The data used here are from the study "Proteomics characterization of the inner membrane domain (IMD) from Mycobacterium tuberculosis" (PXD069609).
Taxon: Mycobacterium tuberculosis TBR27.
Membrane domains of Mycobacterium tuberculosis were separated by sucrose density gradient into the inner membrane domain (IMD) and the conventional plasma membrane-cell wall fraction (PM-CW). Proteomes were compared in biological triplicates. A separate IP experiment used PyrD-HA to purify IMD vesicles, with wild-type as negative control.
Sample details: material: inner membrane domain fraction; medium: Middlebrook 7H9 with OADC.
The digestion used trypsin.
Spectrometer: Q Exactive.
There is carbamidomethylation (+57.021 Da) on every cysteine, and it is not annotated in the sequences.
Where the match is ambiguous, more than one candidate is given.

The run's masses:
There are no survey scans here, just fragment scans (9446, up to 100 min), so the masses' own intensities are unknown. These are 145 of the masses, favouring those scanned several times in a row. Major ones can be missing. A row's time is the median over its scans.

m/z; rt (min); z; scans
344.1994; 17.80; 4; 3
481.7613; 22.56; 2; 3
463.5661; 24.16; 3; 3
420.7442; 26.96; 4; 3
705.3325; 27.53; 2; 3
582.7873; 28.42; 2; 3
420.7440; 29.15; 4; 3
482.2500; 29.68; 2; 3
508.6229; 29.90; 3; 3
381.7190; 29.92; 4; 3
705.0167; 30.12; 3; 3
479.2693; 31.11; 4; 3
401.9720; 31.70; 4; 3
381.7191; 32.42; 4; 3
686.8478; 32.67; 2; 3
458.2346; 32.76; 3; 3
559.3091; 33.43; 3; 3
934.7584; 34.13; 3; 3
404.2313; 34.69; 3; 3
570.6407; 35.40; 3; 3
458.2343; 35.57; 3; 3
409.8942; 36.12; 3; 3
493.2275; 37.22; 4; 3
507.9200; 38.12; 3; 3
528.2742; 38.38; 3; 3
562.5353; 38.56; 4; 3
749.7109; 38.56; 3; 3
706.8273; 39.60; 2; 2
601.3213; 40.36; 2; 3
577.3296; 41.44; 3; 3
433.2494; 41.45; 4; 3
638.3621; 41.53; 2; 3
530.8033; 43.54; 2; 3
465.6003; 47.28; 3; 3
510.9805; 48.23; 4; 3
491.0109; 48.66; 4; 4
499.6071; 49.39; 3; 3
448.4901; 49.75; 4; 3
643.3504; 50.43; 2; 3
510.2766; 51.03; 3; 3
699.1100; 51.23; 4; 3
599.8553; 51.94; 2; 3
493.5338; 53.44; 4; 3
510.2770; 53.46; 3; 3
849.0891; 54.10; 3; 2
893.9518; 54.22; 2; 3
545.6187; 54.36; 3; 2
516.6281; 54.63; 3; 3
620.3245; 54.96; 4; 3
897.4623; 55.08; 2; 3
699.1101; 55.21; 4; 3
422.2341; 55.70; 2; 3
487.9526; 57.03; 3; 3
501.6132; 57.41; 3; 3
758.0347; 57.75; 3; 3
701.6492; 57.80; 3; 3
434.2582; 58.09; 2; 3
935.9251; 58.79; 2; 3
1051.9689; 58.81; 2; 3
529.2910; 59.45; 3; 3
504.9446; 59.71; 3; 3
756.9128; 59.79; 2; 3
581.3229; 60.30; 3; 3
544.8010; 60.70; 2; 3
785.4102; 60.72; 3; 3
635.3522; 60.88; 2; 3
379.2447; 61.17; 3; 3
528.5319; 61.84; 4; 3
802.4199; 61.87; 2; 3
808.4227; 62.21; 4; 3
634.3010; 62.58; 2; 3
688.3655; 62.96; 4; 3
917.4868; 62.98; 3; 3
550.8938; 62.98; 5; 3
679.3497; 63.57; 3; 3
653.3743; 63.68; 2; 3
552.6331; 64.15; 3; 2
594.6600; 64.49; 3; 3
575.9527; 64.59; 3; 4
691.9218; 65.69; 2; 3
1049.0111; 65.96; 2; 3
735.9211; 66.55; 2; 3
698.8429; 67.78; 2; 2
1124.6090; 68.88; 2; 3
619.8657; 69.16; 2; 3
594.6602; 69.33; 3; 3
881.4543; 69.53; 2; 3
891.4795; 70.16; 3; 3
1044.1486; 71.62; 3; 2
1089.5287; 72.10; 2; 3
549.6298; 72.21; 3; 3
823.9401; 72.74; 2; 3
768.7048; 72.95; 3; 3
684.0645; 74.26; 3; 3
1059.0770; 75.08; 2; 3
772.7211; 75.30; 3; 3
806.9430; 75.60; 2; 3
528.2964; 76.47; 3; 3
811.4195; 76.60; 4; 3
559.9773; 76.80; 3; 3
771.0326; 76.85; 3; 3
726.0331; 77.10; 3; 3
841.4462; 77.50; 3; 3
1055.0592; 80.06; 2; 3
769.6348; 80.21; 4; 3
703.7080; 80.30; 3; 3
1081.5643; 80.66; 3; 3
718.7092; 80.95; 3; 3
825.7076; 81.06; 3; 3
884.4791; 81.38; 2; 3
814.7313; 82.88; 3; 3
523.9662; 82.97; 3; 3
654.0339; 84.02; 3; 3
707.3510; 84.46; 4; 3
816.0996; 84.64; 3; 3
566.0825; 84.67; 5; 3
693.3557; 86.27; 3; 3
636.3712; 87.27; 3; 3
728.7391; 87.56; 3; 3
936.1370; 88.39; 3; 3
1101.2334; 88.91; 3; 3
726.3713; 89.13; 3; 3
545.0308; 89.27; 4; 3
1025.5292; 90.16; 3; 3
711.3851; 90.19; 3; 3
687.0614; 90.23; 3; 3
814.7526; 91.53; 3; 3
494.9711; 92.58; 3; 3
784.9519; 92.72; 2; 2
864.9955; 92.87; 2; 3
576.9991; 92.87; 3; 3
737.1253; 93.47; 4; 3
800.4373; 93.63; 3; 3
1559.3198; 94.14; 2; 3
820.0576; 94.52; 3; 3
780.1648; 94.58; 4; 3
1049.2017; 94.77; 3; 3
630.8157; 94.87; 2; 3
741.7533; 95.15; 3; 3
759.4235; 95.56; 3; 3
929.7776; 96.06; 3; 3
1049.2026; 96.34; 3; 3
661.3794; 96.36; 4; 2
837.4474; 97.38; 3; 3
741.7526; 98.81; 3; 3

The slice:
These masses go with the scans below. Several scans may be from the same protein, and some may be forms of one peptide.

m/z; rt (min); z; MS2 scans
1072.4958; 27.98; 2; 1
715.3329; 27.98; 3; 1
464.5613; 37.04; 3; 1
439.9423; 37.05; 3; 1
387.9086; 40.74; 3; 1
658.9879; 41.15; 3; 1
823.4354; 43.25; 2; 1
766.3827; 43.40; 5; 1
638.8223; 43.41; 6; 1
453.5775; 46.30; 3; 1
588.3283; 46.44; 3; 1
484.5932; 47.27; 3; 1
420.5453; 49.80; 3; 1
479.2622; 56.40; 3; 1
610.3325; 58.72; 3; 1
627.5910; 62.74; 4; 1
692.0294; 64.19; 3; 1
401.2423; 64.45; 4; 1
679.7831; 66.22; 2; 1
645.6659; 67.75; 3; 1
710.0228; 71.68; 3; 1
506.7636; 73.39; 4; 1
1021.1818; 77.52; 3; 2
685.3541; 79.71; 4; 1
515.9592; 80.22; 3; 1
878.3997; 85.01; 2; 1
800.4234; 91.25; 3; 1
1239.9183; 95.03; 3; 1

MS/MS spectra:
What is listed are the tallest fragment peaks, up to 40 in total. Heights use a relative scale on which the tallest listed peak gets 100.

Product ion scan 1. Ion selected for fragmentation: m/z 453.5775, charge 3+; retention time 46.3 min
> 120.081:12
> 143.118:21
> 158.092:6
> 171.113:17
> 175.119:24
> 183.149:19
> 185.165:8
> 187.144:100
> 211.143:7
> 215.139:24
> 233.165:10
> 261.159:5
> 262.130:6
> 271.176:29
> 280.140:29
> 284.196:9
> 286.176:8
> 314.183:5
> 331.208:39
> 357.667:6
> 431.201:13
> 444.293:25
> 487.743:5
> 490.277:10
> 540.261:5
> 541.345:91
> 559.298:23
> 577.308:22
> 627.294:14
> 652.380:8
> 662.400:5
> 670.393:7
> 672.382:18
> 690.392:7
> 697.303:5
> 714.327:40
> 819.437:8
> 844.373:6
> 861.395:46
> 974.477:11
Peptide matches:
1. TLAVIFSSNNHR (0.99)
Protein: Alpha/beta hydrolase (bpoC_2, A0A045IQT3)
Peak identities: 120.081: immonium F; 143.118: int(AV-CO); 158.092: y1-NH3; 171.113: int(AV); 175.119: y1; 187.144: a2; 215.139: b2; 233.165: int(IF-CO); 261.159: int(IF); 284.196: int(LAV); 286.176: b3; 357.667: y6++; 431.201: y7++; 487.743: y8++; 540.261: y4; 627.294: y5; 697.303: y6-NH3; 714.327: y6; 844.373: y7-NH3; 861.395: y7; 974.477: y8

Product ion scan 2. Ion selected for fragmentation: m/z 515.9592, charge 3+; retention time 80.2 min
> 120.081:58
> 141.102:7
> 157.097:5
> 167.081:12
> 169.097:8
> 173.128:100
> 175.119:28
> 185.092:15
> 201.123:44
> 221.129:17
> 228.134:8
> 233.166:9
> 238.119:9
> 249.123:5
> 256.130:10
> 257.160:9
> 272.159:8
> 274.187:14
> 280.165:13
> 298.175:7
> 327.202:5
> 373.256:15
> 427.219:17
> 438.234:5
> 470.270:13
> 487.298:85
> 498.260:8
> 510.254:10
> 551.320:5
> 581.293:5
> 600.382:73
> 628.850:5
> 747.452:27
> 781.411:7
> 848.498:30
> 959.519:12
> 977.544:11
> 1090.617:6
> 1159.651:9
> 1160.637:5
Peptide matches:
1. TVAPSLETFLNVVR (0.99)
Protein: Small ribosomal subunit protein bS6 (rpsF, P9WH31)
Peak identities: 120.081: immonium F; 141.102: int(AP-CO); 157.097: int(PS-CO); 167.081: int(PS-H2O); 169.097: int(AP); 173.128: a2; 175.119: y1; 185.092: int(PS); 201.123: b2; 221.129: int(TF-CO); 228.134: int(LN); 238.119: int(APS-H2O); 249.123: int(TF); 256.130: int(APS); 257.160: y2-NH3; 272.159: b3; 274.187: y2; 280.165: int(PSL-H2O); 298.175: int(PSL); 327.202: int(LNV); 373.256: y3; 427.219: int(PSLE); 438.234: b5-H2O; 470.270: y4-NH3; 487.298: y4; 551.320: b6-H2O; 600.382: y5; 628.850: y11-H2O++; 747.452: y6; 781.411: b8-H2O; 848.498: y7; 977.544: y8; 1090.617: y9; 1159.651: y10-H2O; 1160.637: y10-NH3

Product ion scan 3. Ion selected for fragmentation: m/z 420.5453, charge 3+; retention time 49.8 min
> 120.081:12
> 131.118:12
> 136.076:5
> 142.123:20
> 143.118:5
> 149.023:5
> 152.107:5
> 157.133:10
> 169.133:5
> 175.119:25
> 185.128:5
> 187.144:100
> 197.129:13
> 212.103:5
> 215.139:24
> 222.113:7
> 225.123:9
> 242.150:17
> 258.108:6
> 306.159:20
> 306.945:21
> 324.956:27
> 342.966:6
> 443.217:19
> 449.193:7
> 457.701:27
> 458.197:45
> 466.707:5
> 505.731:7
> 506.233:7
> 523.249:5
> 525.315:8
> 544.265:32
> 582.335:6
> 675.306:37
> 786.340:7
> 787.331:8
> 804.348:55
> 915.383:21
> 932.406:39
Peptide matches:
1. ITLQEMTHMR (0.99)
Protein: Biotin-dependent acetyl-/propionyl-coenzyme A carboxylase epsilon subunit (accE5, P96886)
Peak identities: 175.119: y1; 187.144: a2; 197.129: b2-H2O; 215.139: b2; 222.113: y3++; 242.150: int(LQ); 258.108: int(QE); 306.159: y2; 443.217: y3; 457.701: y7-H2O++; 458.197: y7-NH3++; 466.707: y7++; 523.249: y8++; 544.265: y4; 675.306: y5; 786.340: y6-H2O; 804.348: y6; 915.383: y7-NH3; 932.406: y7

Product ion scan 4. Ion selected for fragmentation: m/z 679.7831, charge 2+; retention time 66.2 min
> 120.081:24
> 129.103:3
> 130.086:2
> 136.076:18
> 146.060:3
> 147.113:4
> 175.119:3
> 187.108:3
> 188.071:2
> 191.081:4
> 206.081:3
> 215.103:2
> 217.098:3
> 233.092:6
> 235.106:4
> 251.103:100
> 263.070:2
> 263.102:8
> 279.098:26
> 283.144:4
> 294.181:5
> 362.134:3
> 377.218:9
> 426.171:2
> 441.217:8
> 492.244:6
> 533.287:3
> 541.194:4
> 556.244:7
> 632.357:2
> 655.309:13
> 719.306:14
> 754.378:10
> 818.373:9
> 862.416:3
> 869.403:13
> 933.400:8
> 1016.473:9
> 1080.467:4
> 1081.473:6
Peptide matches:
1. DYFDVYDM(ox)FK (0.99)
Protein: Epoxide hydrolase EphG (ephG, O33283)
Peak identities: 120.081: immonium F; 129.103: y1-H2O; 130.086: y1-NH3; 136.076: immonium Y; 147.113: y1; 187.108: int(DV-CO); 215.103: int(DV); 235.106: int(FD-CO); 251.103: a2; 263.070: int(DM(ox)); 263.102: int(FD); 279.098: b2; 294.181: y2; 377.218: y3-CH4SO; 426.171: b3; 441.217: y3; 492.244: y4-CH4SO; 541.194: b4; 556.244: y4; 655.309: y5-CH4SO; 719.306: y5; 754.378: y6-CH4SO; 818.373: y6; 869.403: y7-CH4SO; 933.400: y7; 1016.473: y8-CH4SO; 1080.467: y8; 1081.473: y8 M+1

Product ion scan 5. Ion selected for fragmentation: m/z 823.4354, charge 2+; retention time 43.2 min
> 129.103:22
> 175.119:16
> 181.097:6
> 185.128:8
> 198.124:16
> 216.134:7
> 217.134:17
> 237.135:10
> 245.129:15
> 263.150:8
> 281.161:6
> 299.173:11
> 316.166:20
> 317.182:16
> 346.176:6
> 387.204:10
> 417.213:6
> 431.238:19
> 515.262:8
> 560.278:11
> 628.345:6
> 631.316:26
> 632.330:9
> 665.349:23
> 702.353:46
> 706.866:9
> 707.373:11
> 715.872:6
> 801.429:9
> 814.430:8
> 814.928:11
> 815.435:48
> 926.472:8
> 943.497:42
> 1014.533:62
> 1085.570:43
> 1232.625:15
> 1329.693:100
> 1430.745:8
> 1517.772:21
Peptide matches:
1. KSTPFAAQLAAENAAR (0.99)
Protein: Small ribosomal subunit protein uS11 (rpsK, P9WH65)
Peak identities: 175.119: y1; 185.128: int(LA); 198.124: b2-H2O; 216.134: b2; 217.134: int(PF-CO); 245.129: int(PF); 299.173: b3-H2O; 316.166: int(PFA); 317.182: b3; 346.176: int(TPF); 387.204: int(PFAA); 417.213: int(TPFA); 431.238: y4; 515.262: int(PFAAQ); 560.278: y5; 628.345: int(PFAAQL); 631.316: y6; 665.349: b13++; 702.353: y7; 706.866: y14-H2O++; 707.373: y14-H2O++ M+1; 715.872: y14++; 814.430: prec-H2O++; 814.928: prec-NH3++; 815.435: y8; 926.472: y9-NH3; 943.497: y9; 1014.533: y10; 1085.570: y11; 1329.693: b13; 1430.745: y14; 1517.772: y15

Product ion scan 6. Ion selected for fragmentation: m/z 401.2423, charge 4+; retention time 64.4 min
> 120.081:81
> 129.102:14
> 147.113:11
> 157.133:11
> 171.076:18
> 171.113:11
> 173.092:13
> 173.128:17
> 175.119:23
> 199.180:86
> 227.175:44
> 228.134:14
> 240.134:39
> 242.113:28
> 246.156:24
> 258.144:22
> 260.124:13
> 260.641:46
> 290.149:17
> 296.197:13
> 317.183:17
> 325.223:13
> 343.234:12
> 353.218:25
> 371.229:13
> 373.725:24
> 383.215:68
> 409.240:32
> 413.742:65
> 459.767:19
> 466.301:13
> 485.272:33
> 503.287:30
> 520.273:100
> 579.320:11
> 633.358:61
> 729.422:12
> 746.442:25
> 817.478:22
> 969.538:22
Peptide matches:
1. LLLGSISTALLHHAR (0.99)
Protein: Universal stress protein Rv2026c (Rv2026c, P9WFD1)
Peak identities: 171.113: int(LG); 173.092: int(TA); 175.119: y1; 199.180: a2; 227.175: b2; 240.134: int(LGS-H2O); 242.113: int(STA-H2O); 246.156: y2; 258.144: int(LGS); 260.124: int(STA); 260.641: y4++; 317.183: y5++; 371.229: int(LLGS); 373.725: y6++; 383.215: y3; 409.240: y7++; 459.767: y8++; 466.301: b5-H2O; 503.287: y9++; 520.273: y4; 633.358: y5; 729.422: y6-NH3; 746.442: y6; 817.478: y7

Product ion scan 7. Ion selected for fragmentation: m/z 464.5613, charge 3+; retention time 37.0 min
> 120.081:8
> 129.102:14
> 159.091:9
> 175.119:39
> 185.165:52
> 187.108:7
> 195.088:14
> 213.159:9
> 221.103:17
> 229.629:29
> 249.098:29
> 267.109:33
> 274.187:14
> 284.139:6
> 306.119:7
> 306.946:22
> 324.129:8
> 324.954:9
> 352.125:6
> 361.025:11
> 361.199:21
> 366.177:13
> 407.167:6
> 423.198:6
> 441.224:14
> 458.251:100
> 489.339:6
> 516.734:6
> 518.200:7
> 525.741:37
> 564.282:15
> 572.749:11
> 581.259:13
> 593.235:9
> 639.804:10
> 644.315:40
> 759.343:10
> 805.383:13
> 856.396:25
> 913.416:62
Peptide matches:
1. LVEHGPDGEPWR (0.99)
Protein: Probable metallo-hydrolase Rv2300c (Rv2300c, P9WLD7)
Peak identities: 159.091: immonium W; 175.119: y1; 185.165: a2; 195.088: int(HG); 213.159: b2; 229.629: y3++; 249.098: int(EH-H2O); 267.109: int(EH); 284.139: int(PW); 306.119: int(EHG-H2O); 324.129: int(EHG); 361.199: y2; 366.177: int(VEH); 407.167: int(HGPD); 423.198: int(VEHG); 441.224: y3-NH3; 458.251: y3; 516.734: y9-H2O++; 525.741: y9++; 581.259: y10-H2O++; 644.315: y5; 759.343: y6; 805.383: b8; 856.396: y7; 913.416: y8

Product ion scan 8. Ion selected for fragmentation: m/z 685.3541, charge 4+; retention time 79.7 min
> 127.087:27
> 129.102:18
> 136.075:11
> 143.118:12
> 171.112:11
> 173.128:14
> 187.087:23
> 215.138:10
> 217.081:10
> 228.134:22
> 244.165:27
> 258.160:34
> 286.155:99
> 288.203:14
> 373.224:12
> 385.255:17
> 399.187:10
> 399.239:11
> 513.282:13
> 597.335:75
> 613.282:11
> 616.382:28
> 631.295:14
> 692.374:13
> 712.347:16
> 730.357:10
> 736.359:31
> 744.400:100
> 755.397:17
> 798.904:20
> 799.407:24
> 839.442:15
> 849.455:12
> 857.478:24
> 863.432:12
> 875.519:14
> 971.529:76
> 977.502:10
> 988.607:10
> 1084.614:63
Peptide matches:
1. TDTVDVVLGLESGADDYIMKPFKPK (0.90)
Protein: DNA-binding response regulator MtrA (mtrA, P9WGM7)
Peak identities: 129.102: y1-H2O; 136.075: immonium Y; 217.081: b2; 244.165: y2; 373.224: int(IMK); 399.187: b4-H2O; 613.282: b6-H2O; 616.382: y5; 631.295: b6; 712.347: b7-H2O; 730.357: b7; 755.397: y13++; 798.904: y14++; 799.407: y14++ M+1; 863.432: y15++; 875.519: y7; 988.607: y8

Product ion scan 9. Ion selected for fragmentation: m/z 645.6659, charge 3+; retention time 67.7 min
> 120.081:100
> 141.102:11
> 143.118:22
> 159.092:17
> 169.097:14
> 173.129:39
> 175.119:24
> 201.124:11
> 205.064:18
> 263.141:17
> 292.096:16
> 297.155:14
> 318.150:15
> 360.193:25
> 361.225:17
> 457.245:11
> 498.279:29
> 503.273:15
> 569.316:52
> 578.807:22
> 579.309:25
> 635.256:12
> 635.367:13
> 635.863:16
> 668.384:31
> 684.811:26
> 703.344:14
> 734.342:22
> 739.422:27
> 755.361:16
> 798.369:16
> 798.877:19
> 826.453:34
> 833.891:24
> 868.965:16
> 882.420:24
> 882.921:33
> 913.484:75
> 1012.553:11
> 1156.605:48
Peptide matches:
1. GGFSGM(ox)LLGSVSSAVAHSVR (0.99)
Protein: Universal stress protein Rv2026c (Rv2026c, P9WFD1)
Peak identities: 120.081: immonium F; 175.119: y1; 205.064: int(GM(ox)); 292.096: int(SGM(ox)); 318.150: int(GM(ox)L); 457.245: y9++; 498.279: y4; 569.316: y5; 578.807: y12++; 579.309: y12++ M+1; 668.384: y6; 739.422: y7; 826.453: y8; 913.484: y9; 1012.553: y10; 1156.605: y12

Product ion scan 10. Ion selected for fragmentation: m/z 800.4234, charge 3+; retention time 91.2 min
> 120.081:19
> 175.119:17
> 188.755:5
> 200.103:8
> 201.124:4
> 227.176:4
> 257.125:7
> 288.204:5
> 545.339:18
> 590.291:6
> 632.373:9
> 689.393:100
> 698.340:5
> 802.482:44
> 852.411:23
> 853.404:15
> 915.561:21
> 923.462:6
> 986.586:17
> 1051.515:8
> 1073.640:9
Peptide matches:
1. NFHPWGIAQQFSAILGSGSLLR (0.99)
Protein: Alpha/beta hydrolase (bpoC_2, A0A045IQT3)
Peak identities: 120.081: immonium F; 175.119: y1; 200.103: int(AQ); 201.124: int(SL); 227.176: int(IL); 257.125: int(QQ); 288.204: y2; 545.339: y5; 590.291: b10++; 632.373: y6; 689.393: y7; 698.340: b12-H2O++; 802.482: y8; 852.411: b7; 853.404: b7 M+1; 915.561: y9; 923.462: b8; 986.586: y10; 1051.515: b9; 1073.640: y11

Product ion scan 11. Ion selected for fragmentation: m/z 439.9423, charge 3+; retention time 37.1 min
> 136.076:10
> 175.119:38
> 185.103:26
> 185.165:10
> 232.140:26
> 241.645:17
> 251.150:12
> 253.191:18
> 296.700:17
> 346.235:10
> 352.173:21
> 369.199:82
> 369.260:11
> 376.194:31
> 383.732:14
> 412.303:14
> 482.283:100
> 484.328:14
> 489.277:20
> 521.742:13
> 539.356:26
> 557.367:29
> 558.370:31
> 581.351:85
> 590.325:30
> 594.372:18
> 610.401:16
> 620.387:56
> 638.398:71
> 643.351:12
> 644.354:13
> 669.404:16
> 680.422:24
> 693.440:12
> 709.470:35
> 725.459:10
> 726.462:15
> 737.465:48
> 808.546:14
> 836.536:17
Peptide matches:
1. RIVAPTVVIHGR (0.99)
Protein: Alpha/beta hydrolase (bpoC_2, A0A045IQT3)
Peak identities: 175.119: y1; 185.103: y3++; 232.140: y2; 241.645: y4++; 251.150: int(IH); 352.173: y3-NH3; 369.199: y3; 369.260: b3; 482.283: y4; 581.351: y5; 610.401: a6; 620.387: b6-H2O; 638.398: b6; 680.422: y6; 709.470: a7; 737.465: b7; 808.546: a8; 836.536: b8

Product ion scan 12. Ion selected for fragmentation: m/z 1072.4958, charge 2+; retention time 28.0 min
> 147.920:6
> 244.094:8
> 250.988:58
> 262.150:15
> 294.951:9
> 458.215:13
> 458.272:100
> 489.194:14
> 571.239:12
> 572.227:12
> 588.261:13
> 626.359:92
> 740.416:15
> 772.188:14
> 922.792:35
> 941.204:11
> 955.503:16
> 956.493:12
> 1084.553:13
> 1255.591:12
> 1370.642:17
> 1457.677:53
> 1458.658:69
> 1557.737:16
Peptide matches:
1. VSGTNEVSDGNETNNPAPVSR (0.99)
Protein: Biotin-dependent acetyl-/propionyl-coenzyme A carboxylase epsilon subunit (accE5, P96886)
Peak identities: 244.094: int(NE); 262.150: y2; 458.272: y4; 571.239: b6-NH3; 588.261: b6; 626.359: y6; 740.416: y7; 955.503: y9; 956.493: y9 M+1; 1084.553: y10; 1255.591: y12; 1370.642: y13; 1457.677: y14; 1458.658: y14 M+1

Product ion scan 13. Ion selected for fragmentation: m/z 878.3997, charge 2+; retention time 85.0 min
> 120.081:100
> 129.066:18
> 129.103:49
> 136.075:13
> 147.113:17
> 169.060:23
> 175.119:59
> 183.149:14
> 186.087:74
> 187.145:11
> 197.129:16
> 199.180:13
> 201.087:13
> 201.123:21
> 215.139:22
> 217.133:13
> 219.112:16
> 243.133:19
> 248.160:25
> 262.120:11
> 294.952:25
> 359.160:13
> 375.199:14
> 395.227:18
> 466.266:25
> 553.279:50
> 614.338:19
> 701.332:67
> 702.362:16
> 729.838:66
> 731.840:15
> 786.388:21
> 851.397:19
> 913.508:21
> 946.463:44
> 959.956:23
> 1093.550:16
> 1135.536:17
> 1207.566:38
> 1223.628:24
Peptide matches:
1. GQESFNFGEFFAFTK (0.99)
Protein: Cytochrome bc1 complex Rieske iron-sulfur subunit (qcrA, P9WH23)
Peak identities: 120.081: immonium F; 129.103: y1-H2O; 147.113: y1; 169.060: b2-NH3; 186.087: b2; 248.160: y2; 395.227: y3; 466.266: y4; 946.463: y8; 1207.566: y10

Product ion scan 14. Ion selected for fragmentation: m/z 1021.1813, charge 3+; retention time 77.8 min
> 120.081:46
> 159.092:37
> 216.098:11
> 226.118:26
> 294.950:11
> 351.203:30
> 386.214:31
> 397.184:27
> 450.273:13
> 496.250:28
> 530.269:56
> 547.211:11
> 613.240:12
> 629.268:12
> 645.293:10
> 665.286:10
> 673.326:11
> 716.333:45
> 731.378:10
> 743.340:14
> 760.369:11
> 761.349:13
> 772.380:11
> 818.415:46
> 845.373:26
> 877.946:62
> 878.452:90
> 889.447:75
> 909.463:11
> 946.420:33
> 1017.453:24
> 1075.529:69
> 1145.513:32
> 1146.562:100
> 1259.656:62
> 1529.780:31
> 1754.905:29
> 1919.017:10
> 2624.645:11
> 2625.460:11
Peptide matches:
1. STFNNTIVTITDPQGNVIAWASSGHVGFK (0.90)
Protein: Small ribosomal subunit protein uS11 (rpsK, P9WH65)
Peak identities: 120.081: immonium F; 159.092: immonium W; 216.098: int(NT); 226.118: int(PQ); 351.203: y3; 397.184: int(PQGN); 450.273: y4; 496.250: int(PQGNV); 547.211: b5-NH3; 665.286: b6; 731.378: y7; 760.369: b7-H2O; 761.349: b7-NH3; 818.415: y8; 877.946: y17++; 878.452: y17++ M+1; 889.447: y9; 909.463: y26+++; 1075.529: y10; 1146.562: y11; 1259.656: y12; 1529.780: y15; 1754.905: y17

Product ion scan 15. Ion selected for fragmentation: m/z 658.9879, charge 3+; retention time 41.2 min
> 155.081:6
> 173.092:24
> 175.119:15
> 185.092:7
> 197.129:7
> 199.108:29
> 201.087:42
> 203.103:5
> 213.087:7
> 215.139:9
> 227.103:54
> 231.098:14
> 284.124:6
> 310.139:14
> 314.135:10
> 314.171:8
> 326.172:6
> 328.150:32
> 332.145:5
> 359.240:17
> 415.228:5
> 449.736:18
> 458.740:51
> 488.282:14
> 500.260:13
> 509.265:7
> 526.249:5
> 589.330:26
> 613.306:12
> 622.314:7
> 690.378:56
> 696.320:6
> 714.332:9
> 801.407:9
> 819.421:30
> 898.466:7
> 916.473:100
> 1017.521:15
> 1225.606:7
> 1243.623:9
Peptide matches:
1. AELTETSPETPETTEAIR (0.99)
Protein: Epoxide hydrolase EphG (ephG, O33283)
Peak identities: 173.092: a2; 175.119: y1; 185.092: int(SP); 197.129: int(LT-H2O); 199.108: int(TP); 201.087: b2; 203.103: int(TT); 213.087: int(TE-H2O); 215.139: int(LT); 227.103: int(PE); 231.098: int(TE); 310.139: int(PET-H2O); 314.135: int(SPE); 314.171: b3; 328.150: int(PET); 332.145: int(TET); 359.240: y3; 449.736: y8-H2O++; 458.740: y8++; 488.282: y4; 500.260: y9-H2O++; 509.265: y9++; 526.249: b5-H2O; 589.330: y5; 613.306: y11-H2O++; 622.314: y11++; 690.378: y6; 714.332: b7-H2O; 801.407: y7-H2O; 819.421: y7; 898.466: y8-H2O; 916.473: y8; 1017.521: y9; 1225.606: y11-H2O; 1243.623: y11

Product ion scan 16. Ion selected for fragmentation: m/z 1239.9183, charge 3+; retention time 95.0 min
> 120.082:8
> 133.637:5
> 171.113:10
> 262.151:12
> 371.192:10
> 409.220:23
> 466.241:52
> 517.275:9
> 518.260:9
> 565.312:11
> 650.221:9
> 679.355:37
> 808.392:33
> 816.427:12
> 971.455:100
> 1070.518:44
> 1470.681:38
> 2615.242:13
Peptide matches:
1. AVEAFLNALQNEDFDTVDAALGDDLVYENVGFSR (0.90)
Protein: Epoxide hydrolase EphG (ephG, O33283)
Peak identities: 120.082: immonium F; 171.113: b2; 262.151: y2; 371.192: b4; 409.220: y3; 466.241: y4; 518.260: b5; 565.312: y5; 679.355: y6; 808.392: y7; 816.427: b8; 971.455: y8; 1070.518: y9; 1470.681: y13

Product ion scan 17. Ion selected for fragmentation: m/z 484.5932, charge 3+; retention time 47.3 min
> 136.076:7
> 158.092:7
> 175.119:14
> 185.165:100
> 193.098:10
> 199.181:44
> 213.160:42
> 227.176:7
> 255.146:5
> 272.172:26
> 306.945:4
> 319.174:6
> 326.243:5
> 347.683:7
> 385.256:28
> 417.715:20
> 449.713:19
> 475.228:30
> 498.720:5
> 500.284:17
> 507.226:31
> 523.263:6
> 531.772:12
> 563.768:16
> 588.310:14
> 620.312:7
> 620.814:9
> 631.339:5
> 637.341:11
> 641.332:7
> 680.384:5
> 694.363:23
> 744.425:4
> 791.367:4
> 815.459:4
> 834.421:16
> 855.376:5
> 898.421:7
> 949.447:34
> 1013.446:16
Peptide matches:
1. LVLIDGM(ox)GHDLPR (0.99)
Protein: Alpha/beta hydrolase (bpoC_2, A0A045IQT3)
Peak identities: 158.092: y1-NH3; 175.119: y1; 185.165: a2; 199.181: int(LI-CO); 213.160: b2; 227.176: int(LI); 255.146: y2-NH3; 272.172: y2; 319.174: y5++; 326.243: b3; 347.683: y6++; 385.256: y3; 417.715: y8-CH4SO++; 449.713: y8++; 475.228: y9-CH4SO++; 500.284: y4; 507.226: y9++; 531.772: y10-CH4SO++; 563.768: y10++; 588.310: y11-CH4SO++; 620.312: y11++; 620.814: y11++ M+1; 637.341: y5; 694.363: y6; 834.421: y8-CH4SO; 898.421: y8; 949.447: y9-CH4SO; 1013.446: y9

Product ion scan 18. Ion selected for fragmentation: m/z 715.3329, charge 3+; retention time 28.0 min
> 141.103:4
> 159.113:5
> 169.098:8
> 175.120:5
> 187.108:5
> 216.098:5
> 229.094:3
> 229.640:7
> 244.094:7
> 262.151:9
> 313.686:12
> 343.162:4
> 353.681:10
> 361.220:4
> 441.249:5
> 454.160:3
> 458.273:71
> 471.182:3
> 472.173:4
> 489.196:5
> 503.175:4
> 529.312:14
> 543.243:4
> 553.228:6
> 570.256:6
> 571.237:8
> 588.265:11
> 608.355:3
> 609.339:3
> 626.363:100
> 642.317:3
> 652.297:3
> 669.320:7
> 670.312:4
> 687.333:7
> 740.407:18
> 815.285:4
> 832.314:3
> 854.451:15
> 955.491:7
The same neutral mass as scan 12, at another charge and at about the same time. The peaks in common include that scan's b6, y2, y4, y6, y7 and y9.
Peptide matches:
1. VSGTNEVSDGNETNNPAPVSR (0.99)
Protein: Biotin-dependent acetyl-/propionyl-coenzyme A carboxylase epsilon subunit (accE5, P96886)
Peak identities: 159.113: a2; 169.098: b2-H2O; 175.120: y1; 187.108: b2; 216.098: int(TN); 229.094: int(NN); 229.640: y4++; 244.094: int(NE); 262.151: y2; 313.686: y6++; 343.162: int(NEV); 361.220: y3; 441.249: y4-NH3; 458.273: y4; 529.312: y5; 570.256: b6-H2O; 571.237: b6-NH3; 588.265: b6; 608.355: y6-H2O; 609.339: y6-NH3; 626.363: y6; 669.320: b7-H2O; 670.312: b7-NH3; 687.333: b7; 740.407: y7; 854.451: y8; 955.491: y9

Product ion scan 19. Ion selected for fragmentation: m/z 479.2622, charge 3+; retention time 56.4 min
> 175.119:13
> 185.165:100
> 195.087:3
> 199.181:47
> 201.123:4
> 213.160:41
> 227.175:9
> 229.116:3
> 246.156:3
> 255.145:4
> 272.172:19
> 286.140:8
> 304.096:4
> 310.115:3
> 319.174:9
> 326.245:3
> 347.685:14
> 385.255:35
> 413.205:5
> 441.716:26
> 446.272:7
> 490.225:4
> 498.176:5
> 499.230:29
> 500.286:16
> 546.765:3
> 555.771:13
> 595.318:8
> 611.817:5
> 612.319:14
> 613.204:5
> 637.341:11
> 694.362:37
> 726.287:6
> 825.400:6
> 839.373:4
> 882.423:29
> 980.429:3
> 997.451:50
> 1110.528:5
Relative to scan 17, this peptide measures about 15.99 Da lighter. The peaks in common include that scan's y1, y2, y3, y4, y5, y5++, y6 and y6++. Moved by the same mass, divided by the ion's charge: that scan's y8 to 882.423, y8++ to 441.716, y9 to 997.451, y9++ to 499.230, y10++ to 555.771.
Peptide matches:
1. LVLIDGMGHDLPR (0.99)
Protein: Alpha/beta hydrolase (bpoC_2, A0A045IQT3)
Peak identities: 175.119: y1; 185.165: a2; 195.087: int(GH); 199.181: int(LI-CO); 201.123: int(ID-CO); 213.160: b2; 227.175: int(LI); 229.116: int(ID); 255.145: y2-NH3; 272.172: y2; 286.140: int(IDG); 304.096: int(DGM); 310.115: int(GHD); 319.174: y5++; 326.245: b3; 347.685: y6++; 385.255: y3; 413.205: y7++; 441.716: y8++; 490.225: y9-H2O++; 499.230: y9++; 500.286: y4; 546.765: y10-H2O++; 555.771: y10++; 612.319: y11++; 637.341: y5; 694.362: y6; 825.400: y7; 882.423: y8; 980.429: y9-NH3; 997.451: y9; 1110.528: y10

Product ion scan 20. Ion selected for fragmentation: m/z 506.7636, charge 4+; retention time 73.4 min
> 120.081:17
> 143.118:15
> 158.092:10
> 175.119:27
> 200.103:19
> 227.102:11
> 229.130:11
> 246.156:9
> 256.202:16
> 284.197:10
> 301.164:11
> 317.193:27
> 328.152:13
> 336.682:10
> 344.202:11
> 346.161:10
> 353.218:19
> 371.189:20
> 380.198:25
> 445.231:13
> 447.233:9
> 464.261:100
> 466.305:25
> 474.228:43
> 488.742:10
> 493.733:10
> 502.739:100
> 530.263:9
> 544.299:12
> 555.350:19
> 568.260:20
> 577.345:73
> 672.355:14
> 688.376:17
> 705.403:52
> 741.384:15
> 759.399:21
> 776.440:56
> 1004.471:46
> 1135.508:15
Peptide matches:
1. HAHVVGASMGGMIAQIFAAR (0.99)
Protein: Alpha/beta hydrolase (bpoC_2, A0A045IQT3)
Peak identities: 120.081: immonium F; 158.092: y1-NH3; 175.119: y1; 200.103: int(AQ); 229.130: y2-NH3; 246.156: y2; 301.164: b6++; 317.193: y3; 328.152: b3-H2O; 336.682: b7++; 346.161: b3; 371.189: b8-H2O++; 380.198: b8++; 445.231: b4; 447.233: y4-NH3; 464.261: y4; 474.228: b10++; 493.733: b11-H2O++; 502.739: b11++; 544.299: b5; 568.260: b12++; 577.345: y5; 672.355: b7; 688.376: y6-NH3; 705.403: y6; 741.384: b8-H2O; 776.440: y7; 1004.471: b11; 1135.508: b12

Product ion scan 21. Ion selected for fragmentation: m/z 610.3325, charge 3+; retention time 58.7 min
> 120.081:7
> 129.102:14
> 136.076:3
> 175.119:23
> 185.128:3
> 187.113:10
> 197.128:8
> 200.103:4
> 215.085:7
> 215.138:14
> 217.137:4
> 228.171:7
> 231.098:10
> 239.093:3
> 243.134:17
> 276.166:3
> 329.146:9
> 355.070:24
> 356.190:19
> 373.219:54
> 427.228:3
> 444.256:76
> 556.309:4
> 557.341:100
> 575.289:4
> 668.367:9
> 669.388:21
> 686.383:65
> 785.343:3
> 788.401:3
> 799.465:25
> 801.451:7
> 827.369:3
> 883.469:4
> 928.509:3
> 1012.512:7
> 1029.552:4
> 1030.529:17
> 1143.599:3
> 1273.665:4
Peptide matches:
1. VKAQEIMTELEIAPTR (0.98)
Protein: Integration host factor (mihF, P71658)
Peak identities: 175.119: y1; 185.128: int(IA); 187.113: y3++; 200.103: int(AQ); 215.138: int(EI-CO); 228.171: b2; 231.098: int(TE); 243.134: int(EI); 276.166: y2; 329.146: int(AQE); 356.190: y3-NH3; 373.219: y3; 427.228: y4-NH3; 444.256: y4; 556.309: b5; 557.341: y5; 668.367: y6-H2O; 669.388: b6; 686.383: y6; 799.465: y7; 883.469: b8-H2O; 928.509: y8; 1012.512: b9-H2O; 1029.552: y9; 1030.529: b9; 1143.599: b10

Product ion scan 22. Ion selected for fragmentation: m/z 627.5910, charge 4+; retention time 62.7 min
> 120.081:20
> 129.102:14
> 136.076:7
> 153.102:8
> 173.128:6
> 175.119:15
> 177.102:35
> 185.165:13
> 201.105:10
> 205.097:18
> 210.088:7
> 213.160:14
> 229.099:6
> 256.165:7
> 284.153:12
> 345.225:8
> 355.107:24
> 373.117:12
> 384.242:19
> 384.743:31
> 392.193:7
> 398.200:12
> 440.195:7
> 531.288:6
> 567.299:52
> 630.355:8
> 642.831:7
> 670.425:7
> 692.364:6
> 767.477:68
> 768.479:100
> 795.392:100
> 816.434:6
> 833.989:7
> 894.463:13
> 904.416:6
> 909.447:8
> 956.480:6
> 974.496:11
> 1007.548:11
Peptide matches:
1. GFASAKPLDSIGTGVVLVPMPGHTR (0.90)
Protein: Probable metallo-hydrolase Rv2300c (Rv2300c, P9WLD7)
Peak identities: 120.081: immonium F; 175.119: y1; 177.102: a2; 185.165: int(VL-CO); 201.105: int(PM-CO); 205.097: b2; 213.160: int(VL); 229.099: int(PM); 256.165: int(GVV); 284.153: y5++; 398.200: y7++; 567.299: y5; 642.831: b14-H2O++; 692.364: b15-H2O++; 795.392: y7; 894.463: y8; 956.480: b10-H2O; 974.496: b10; 1007.548: y9

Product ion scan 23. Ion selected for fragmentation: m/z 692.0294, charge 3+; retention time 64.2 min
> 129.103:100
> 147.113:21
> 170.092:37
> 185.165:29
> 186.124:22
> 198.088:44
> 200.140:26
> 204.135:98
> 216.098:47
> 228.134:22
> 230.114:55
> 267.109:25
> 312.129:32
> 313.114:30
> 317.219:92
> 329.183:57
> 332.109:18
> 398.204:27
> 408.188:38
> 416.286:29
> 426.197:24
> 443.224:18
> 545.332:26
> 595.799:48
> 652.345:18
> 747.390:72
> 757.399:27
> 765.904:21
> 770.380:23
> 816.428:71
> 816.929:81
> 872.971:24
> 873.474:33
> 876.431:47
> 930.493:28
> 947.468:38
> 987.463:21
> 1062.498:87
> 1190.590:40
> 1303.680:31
Peptide matches:
1. GGTNLTQVLKDAESDEVLGK (0.99)
Protein: Integration host factor (mihF, P71658)
Peak identities: 129.103: y1-H2O; 147.113: y1; 186.124: y2-H2O; 198.088: b3-H2O; 200.140: int(NL-CO); 204.135: y2; 216.098: b3; 228.134: int(NL); 230.114: int(TQ); 312.129: b4-H2O; 313.114: b4-NH3; 317.219: y3; 329.183: int(TNL); 332.109: int(ESD); 416.286: y4; 426.197: b5-NH3; 443.224: b5; 545.332: y5; 595.799: y11++; 652.345: y12++; 747.390: y7; 757.399: y14-NH3++; 765.904: y14++; 816.428: y15++; 816.929: y15++ M+1; 872.971: y16++; 873.474: y16++ M+1; 876.431: y8; 947.468: y9; 1062.498: y10; 1190.590: y11; 1303.680: y12

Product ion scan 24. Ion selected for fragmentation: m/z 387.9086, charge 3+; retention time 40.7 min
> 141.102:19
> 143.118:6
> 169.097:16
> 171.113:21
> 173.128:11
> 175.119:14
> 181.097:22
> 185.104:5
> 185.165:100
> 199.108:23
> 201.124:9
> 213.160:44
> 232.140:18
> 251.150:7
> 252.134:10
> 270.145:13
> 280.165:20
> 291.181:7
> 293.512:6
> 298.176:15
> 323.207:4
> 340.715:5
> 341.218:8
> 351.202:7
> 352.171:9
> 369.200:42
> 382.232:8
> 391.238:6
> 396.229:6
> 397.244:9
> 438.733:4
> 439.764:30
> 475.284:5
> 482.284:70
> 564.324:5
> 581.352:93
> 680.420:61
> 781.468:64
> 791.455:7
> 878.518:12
Compared with scan 11, this peptide measures about 156.10 Da lighter. The peaks in common include that scan's y1, y2, y3 and y3++. Shifted by that mass: that scan's b3 to 213.160 (b2 here).
Peptide matches:
1. IVAPTVVIHGR (0.99)
Protein: Alpha/beta hydrolase (bpoC_2, A0A045IQT3)
Peak identities: 141.102: int(AP-CO); 143.118: int(VA-CO); 169.097: int(AP); 171.113: int(VA); 173.128: int(TV-CO); 175.119: y1; 181.097: int(PT-H2O); 185.104: y3++; 185.165: a2; 199.108: int(PT); 201.124: int(TV); 213.160: b2; 232.140: y2; 251.150: int(IH); 252.134: int(APT-H2O); 270.145: int(APT); 280.165: int(PTV-H2O); 291.181: y5++; 293.512: y8+++; 298.176: int(PTV); 340.715: y6++; 352.171: y3-NH3; 369.200: y3; 382.232: prec-NH3+++; 391.238: y7++; 397.244: int(PTVV); 439.764: y8++; 475.284: y9++; 564.324: y5-NH3; 581.352: prec++; 781.468: y7; 878.518: y8

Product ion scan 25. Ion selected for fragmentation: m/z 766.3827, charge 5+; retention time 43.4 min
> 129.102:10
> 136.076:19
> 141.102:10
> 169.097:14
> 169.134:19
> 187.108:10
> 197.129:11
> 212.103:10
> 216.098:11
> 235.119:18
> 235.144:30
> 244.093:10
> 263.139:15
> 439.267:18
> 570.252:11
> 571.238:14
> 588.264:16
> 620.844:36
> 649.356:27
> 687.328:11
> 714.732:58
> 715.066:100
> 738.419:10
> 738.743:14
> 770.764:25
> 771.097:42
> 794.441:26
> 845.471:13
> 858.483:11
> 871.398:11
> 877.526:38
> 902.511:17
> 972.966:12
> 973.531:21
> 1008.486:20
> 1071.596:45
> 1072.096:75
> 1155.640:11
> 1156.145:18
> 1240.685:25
Peptide matches:
1. VSGTNEVSDGNETNNPAPVTEKPLHPHEPHIEILR (0.90)
Protein: Biotin-dependent acetyl-/propionyl-coenzyme A carboxylase epsilon subunit (accE5, P96886)
Peak identities: 169.097: b2-H2O; 169.134: int(PV-CO); 187.108: b2; 197.129: int(PV); 212.103: int(NP); 216.098: int(TN); 235.119: int(HP); 244.093: int(NE); 439.267: y7++; 570.252: b6-H2O; 571.238: b6-NH3; 588.264: b6; 620.844: y10++; 649.356: y16+++; 687.328: b7; 714.732: y18+++; 715.066: y18+++ M+1; 738.419: y19+++; 738.743: y19+++ M+1; 770.764: y20+++; 771.097: y20+++ M+1; 794.441: y13++; 858.483: y14++; 877.526: y7; 973.531: y16++; 1071.596: y18++; 1072.096: y18++ M+1; 1155.640: y20++; 1156.145: y20++ M+1; 1240.685: y10

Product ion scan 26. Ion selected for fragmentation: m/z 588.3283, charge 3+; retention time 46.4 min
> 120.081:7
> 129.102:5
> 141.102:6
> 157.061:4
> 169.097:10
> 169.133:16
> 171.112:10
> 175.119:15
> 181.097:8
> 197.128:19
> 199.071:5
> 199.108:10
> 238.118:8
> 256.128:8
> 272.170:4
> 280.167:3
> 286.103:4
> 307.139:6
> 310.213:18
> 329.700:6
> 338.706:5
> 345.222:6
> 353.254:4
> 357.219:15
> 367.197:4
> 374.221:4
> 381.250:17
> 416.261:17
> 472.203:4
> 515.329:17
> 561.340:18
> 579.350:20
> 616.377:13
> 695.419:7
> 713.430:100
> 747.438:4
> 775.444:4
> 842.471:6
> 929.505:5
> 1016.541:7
Peptide matches:
1. PVLAPTPASSEPTVAAVR (0.90)
Peak identities: 141.102: int(AP-CO); 169.097: int(AP); 169.133: a2; 171.112: int(VA); 175.119: y1; 181.097: int(PT-H2O); 197.128: b2; 199.108: int(PT); 238.118: int(PAS-H2O); 256.128: int(PAS); 310.213: b3; 345.222: y3; 353.254: a4; 357.219: y7++; 367.197: int(APTP); 381.250: b4; 416.261: y4; 472.203: int(PASSE); 515.329: y5; 561.340: b6-H2O; 579.350: b6; 616.377: y6; 695.419: y7-H2O; 713.430: y7; 747.438: b8; 842.471: y8; 929.505: y9; 1016.541: y10

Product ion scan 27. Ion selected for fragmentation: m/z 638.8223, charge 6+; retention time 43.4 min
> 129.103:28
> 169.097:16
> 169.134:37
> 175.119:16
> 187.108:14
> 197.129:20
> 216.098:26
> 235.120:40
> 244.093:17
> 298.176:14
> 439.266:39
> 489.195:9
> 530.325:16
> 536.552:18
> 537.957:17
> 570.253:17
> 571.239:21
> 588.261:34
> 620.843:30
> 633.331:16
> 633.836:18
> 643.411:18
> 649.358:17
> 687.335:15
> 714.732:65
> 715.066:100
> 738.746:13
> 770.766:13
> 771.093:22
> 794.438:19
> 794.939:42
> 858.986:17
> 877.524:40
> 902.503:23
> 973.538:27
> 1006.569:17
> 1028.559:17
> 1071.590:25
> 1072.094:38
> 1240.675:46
The same neutral mass as scan 25, in a different charge state and at about the same time. Recurring here: scan 25's y10, y10++, y13++, y16++, y16+++, y18++, y18+++ and y20+++.
Peptide matches:
1. VSGTNEVSDGNETNNPAPVTEKPLHPHEPHIEILR (0.90)
Protein: Biotin-dependent acetyl-/propionyl-coenzyme A carboxylase epsilon subunit (accE5, P96886)
Peak identities: 169.097: b2-H2O; 169.134: int(PV-CO); 175.119: y1; 187.108: b2; 197.129: int(PV); 216.098: int(TN); 235.120: int(HP); 244.093: int(NE); 298.176: int(PVT); 439.266: y7++; 530.325: y4; 570.253: b6-H2O; 571.239: b6-NH3; 588.261: b6; 620.843: y10++; 643.411: y5; 649.358: y16+++; 687.335: b7; 714.732: y18+++; 715.066: y18+++ M+1; 770.766: y20+++; 771.093: y20+++ M+1; 794.438: y13++; 877.524: y7; 973.538: y16++; 1006.569: y8; 1071.590: y18++; 1072.094: y18++ M+1; 1240.675: y10

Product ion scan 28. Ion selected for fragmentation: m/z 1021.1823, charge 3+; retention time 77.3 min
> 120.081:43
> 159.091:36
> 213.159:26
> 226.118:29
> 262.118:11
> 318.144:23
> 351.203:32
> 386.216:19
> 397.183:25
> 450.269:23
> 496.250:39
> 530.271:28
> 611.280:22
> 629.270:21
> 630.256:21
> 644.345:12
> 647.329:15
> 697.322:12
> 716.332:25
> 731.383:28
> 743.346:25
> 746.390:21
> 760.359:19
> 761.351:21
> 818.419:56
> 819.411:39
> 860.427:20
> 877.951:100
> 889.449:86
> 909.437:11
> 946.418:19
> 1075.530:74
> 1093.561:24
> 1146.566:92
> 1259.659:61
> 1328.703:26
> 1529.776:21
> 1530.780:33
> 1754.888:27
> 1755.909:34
The same precursor as scan 14. Shared peaks include scan 14's y8, y9, y10, y11, y12, y15, y17 and y17++.
Peptide matches:
1. STFNNTIVTITDPQGNVIAWASSGHVGFK (0.90)
Protein: Small ribosomal subunit protein uS11 (rpsK, P9WH65)
Peak identities: 120.081: immonium F; 159.091: immonium W; 213.159: int(IV); 226.118: int(PQ); 262.118: int(FN); 318.144: b3-H2O; 351.203: y3; 397.183: int(PQGN); 450.269: y4; 496.250: int(PQGNV); 644.345: y6; 731.383: y7; 760.359: b7-H2O; 761.351: b7-NH3; 818.419: y8; 819.411: y8 M+1; 860.427: b8-NH3; 877.951: y17++; 889.449: y9; 1075.530: y10; 1146.566: y11; 1259.659: y12; 1529.776: y15; 1530.780: y15 M+1; 1754.888: y17; 1755.909: y17 M+1

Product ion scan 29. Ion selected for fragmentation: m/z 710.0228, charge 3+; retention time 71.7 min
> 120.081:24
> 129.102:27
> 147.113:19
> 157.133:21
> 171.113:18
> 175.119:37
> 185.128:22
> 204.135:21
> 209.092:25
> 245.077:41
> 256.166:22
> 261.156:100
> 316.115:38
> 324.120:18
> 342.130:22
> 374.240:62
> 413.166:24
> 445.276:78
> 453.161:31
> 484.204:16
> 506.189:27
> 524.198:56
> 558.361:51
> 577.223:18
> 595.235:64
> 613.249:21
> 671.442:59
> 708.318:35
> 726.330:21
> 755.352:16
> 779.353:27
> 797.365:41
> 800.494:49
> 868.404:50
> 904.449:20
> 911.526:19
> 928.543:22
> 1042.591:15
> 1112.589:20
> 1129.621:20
Peptide matches:
1. EPDEAALAAMSNQELLALGGK (0.99)
Protein: Cytochrome bc1 complex Rieske iron-sulfur subunit (qcrA, P9WH23)
Peak identities: 129.102: y1-H2O; 147.113: y1; 157.133: int(AL-CO); 171.113: int(LG); 185.128: int(AL); 204.135: y2; 209.092: b2-H2O; 245.077: int(DE); 256.166: int(AAL); 261.156: y3; 316.115: int(DEA); 324.120: b3-H2O; 342.130: b3; 374.240: y4; 413.166: int(PDEA); 445.276: y5; 453.161: b4-H2O; 484.204: int(PDEAA); 524.198: b5-H2O; 558.361: y6; 595.235: b6-H2O; 613.249: b6; 671.442: y7; 708.318: b7-H2O; 726.330: b7; 779.353: b8-H2O; 797.365: b8; 800.494: y8; 868.404: b9; 911.526: y9-NH3; 928.543: y9; 1042.591: y10; 1112.589: y11-NH3; 1129.621: y11

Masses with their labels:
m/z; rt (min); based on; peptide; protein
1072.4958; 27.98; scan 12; VSGTNEVSDGNETNNPAPVSR; accE5
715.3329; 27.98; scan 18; VSGTNEVSDGNETNNPAPVSR; accE5
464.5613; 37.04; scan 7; LVEHGPDGEPWR; Rv2300c
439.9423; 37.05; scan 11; RIVAPTVVIHGR; Alpha/beta hydrolase (A0A045IQT3)
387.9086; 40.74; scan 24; IVAPTVVIHGR; Alpha/beta hydrolase (A0A045IQT3)
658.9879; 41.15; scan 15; AELTETSPETPETTEAIR; ephG
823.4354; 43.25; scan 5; KSTPFAAQLAAENAAR; rpsK
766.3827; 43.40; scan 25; VSGTNEVSDGNETNNPAPVTEKPLHPHEPHIEILR; accE5
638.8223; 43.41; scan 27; VSGTNEVSDGNETNNPAPVTEKPLHPHEPHIEILR; accE5
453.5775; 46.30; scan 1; TLAVIFSSNNHR; Alpha/beta hydrolase (A0A045IQT3)
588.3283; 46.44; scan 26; PVLAPTPASSEPTVAAVR; -
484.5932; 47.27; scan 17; LVLIDGM(ox)GHDLPR; Alpha/beta hydrolase (A0A045IQT3)
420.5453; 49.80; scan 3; ITLQEMTHMR; accE5
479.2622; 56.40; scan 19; LVLIDGMGHDLPR; Alpha/beta hydrolase (A0A045IQT3)
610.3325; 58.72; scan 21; VKAQEIMTELEIAPTR; mihF
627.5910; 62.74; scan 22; GFASAKPLDSIGTGVVLVPMPGHTR; Rv2300c
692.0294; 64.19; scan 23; GGTNLTQVLKDAESDEVLGK; mihF
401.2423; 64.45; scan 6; LLLGSISTALLHHAR; Rv2026c
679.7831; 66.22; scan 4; DYFDVYDM(ox)FK; ephG
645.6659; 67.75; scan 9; GGFSGM(ox)LLGSVSSAVAHSVR; Rv2026c
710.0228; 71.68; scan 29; EPDEAALAAMSNQELLALGGK; qcrA
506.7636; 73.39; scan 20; HAHVVGASMGGMIAQIFAAR; Alpha/beta hydrolase (A0A045IQT3)
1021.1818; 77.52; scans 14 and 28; STFNNTIVTITDPQGNVIAWASSGHVGFK; rpsK
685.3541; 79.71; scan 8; TDTVDVVLGLESGADDYIMKPFKPK; mtrA
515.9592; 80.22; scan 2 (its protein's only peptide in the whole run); TVAPSLETFLNVVR; rpsF (rests on one peptide)
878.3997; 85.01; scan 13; GQESFNFGEFFAFTK; qcrA
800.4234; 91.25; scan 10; NFHPWGIAQQFSAILGSGSLLR; Alpha/beta hydrolase (A0A045IQT3)
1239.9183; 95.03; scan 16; AVEAFLNALQNEDFDTVDAALGDDLVYENVGFSR; ephG

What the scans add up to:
- Scans 1, 10, 11, 17, 19, 20 and 24: 6 peptides of Alpha/beta hydrolase (bpoC_2, A0A045IQT3). These scans cover residues 116-135, 142-153, 213-234, 238-249 and 271-283 of its 301 residues.
- Scans 3, 12, 18, 25 and 27: 3 peptides of Biotin-dependent acetyl-/propionyl-coenzyme A carboxylase epsilon subunit (accE5, P96886). These scans cover residues 63-118 and 167-176 of its 177 residues.
- Scans 4, 15 and 16: 3 peptides of Epoxide hydrolase EphG (ephG, O33283). These scans cover residues 2-53 and 122-131 of its 149 residues.
- Scans 5, 14 and 28: 2 peptides of Small ribosomal subunit protein uS11 (rpsK, P9WH65). These scans cover residues 35-63 and 67-82 of its 139 residues.
- Scans 6 and 9: 2 peptides of Universal stress protein Rv2026c (Rv2026c, P9WFD1). These scans cover residues 127-141 and 266-285 of its 294 residues.
- Scans 7 and 22: 2 peptides of Probable metallo-hydrolase Rv2300c (Rv2300c, P9WLD7). These scans cover residues 187-223 of its 310 residues.
- Scans 13 and 29: 2 peptides of Cytochrome bc1 complex Rieske iron-sulfur subunit (qcrA, P9WH23). These scans cover residues 48-68 and 337-351 of its 429 residues.
- Scans 21 and 23: 2 peptides of Integration host factor (mihF, P71658). These scans cover residues 35-54 and 70-85 of its 105 residues.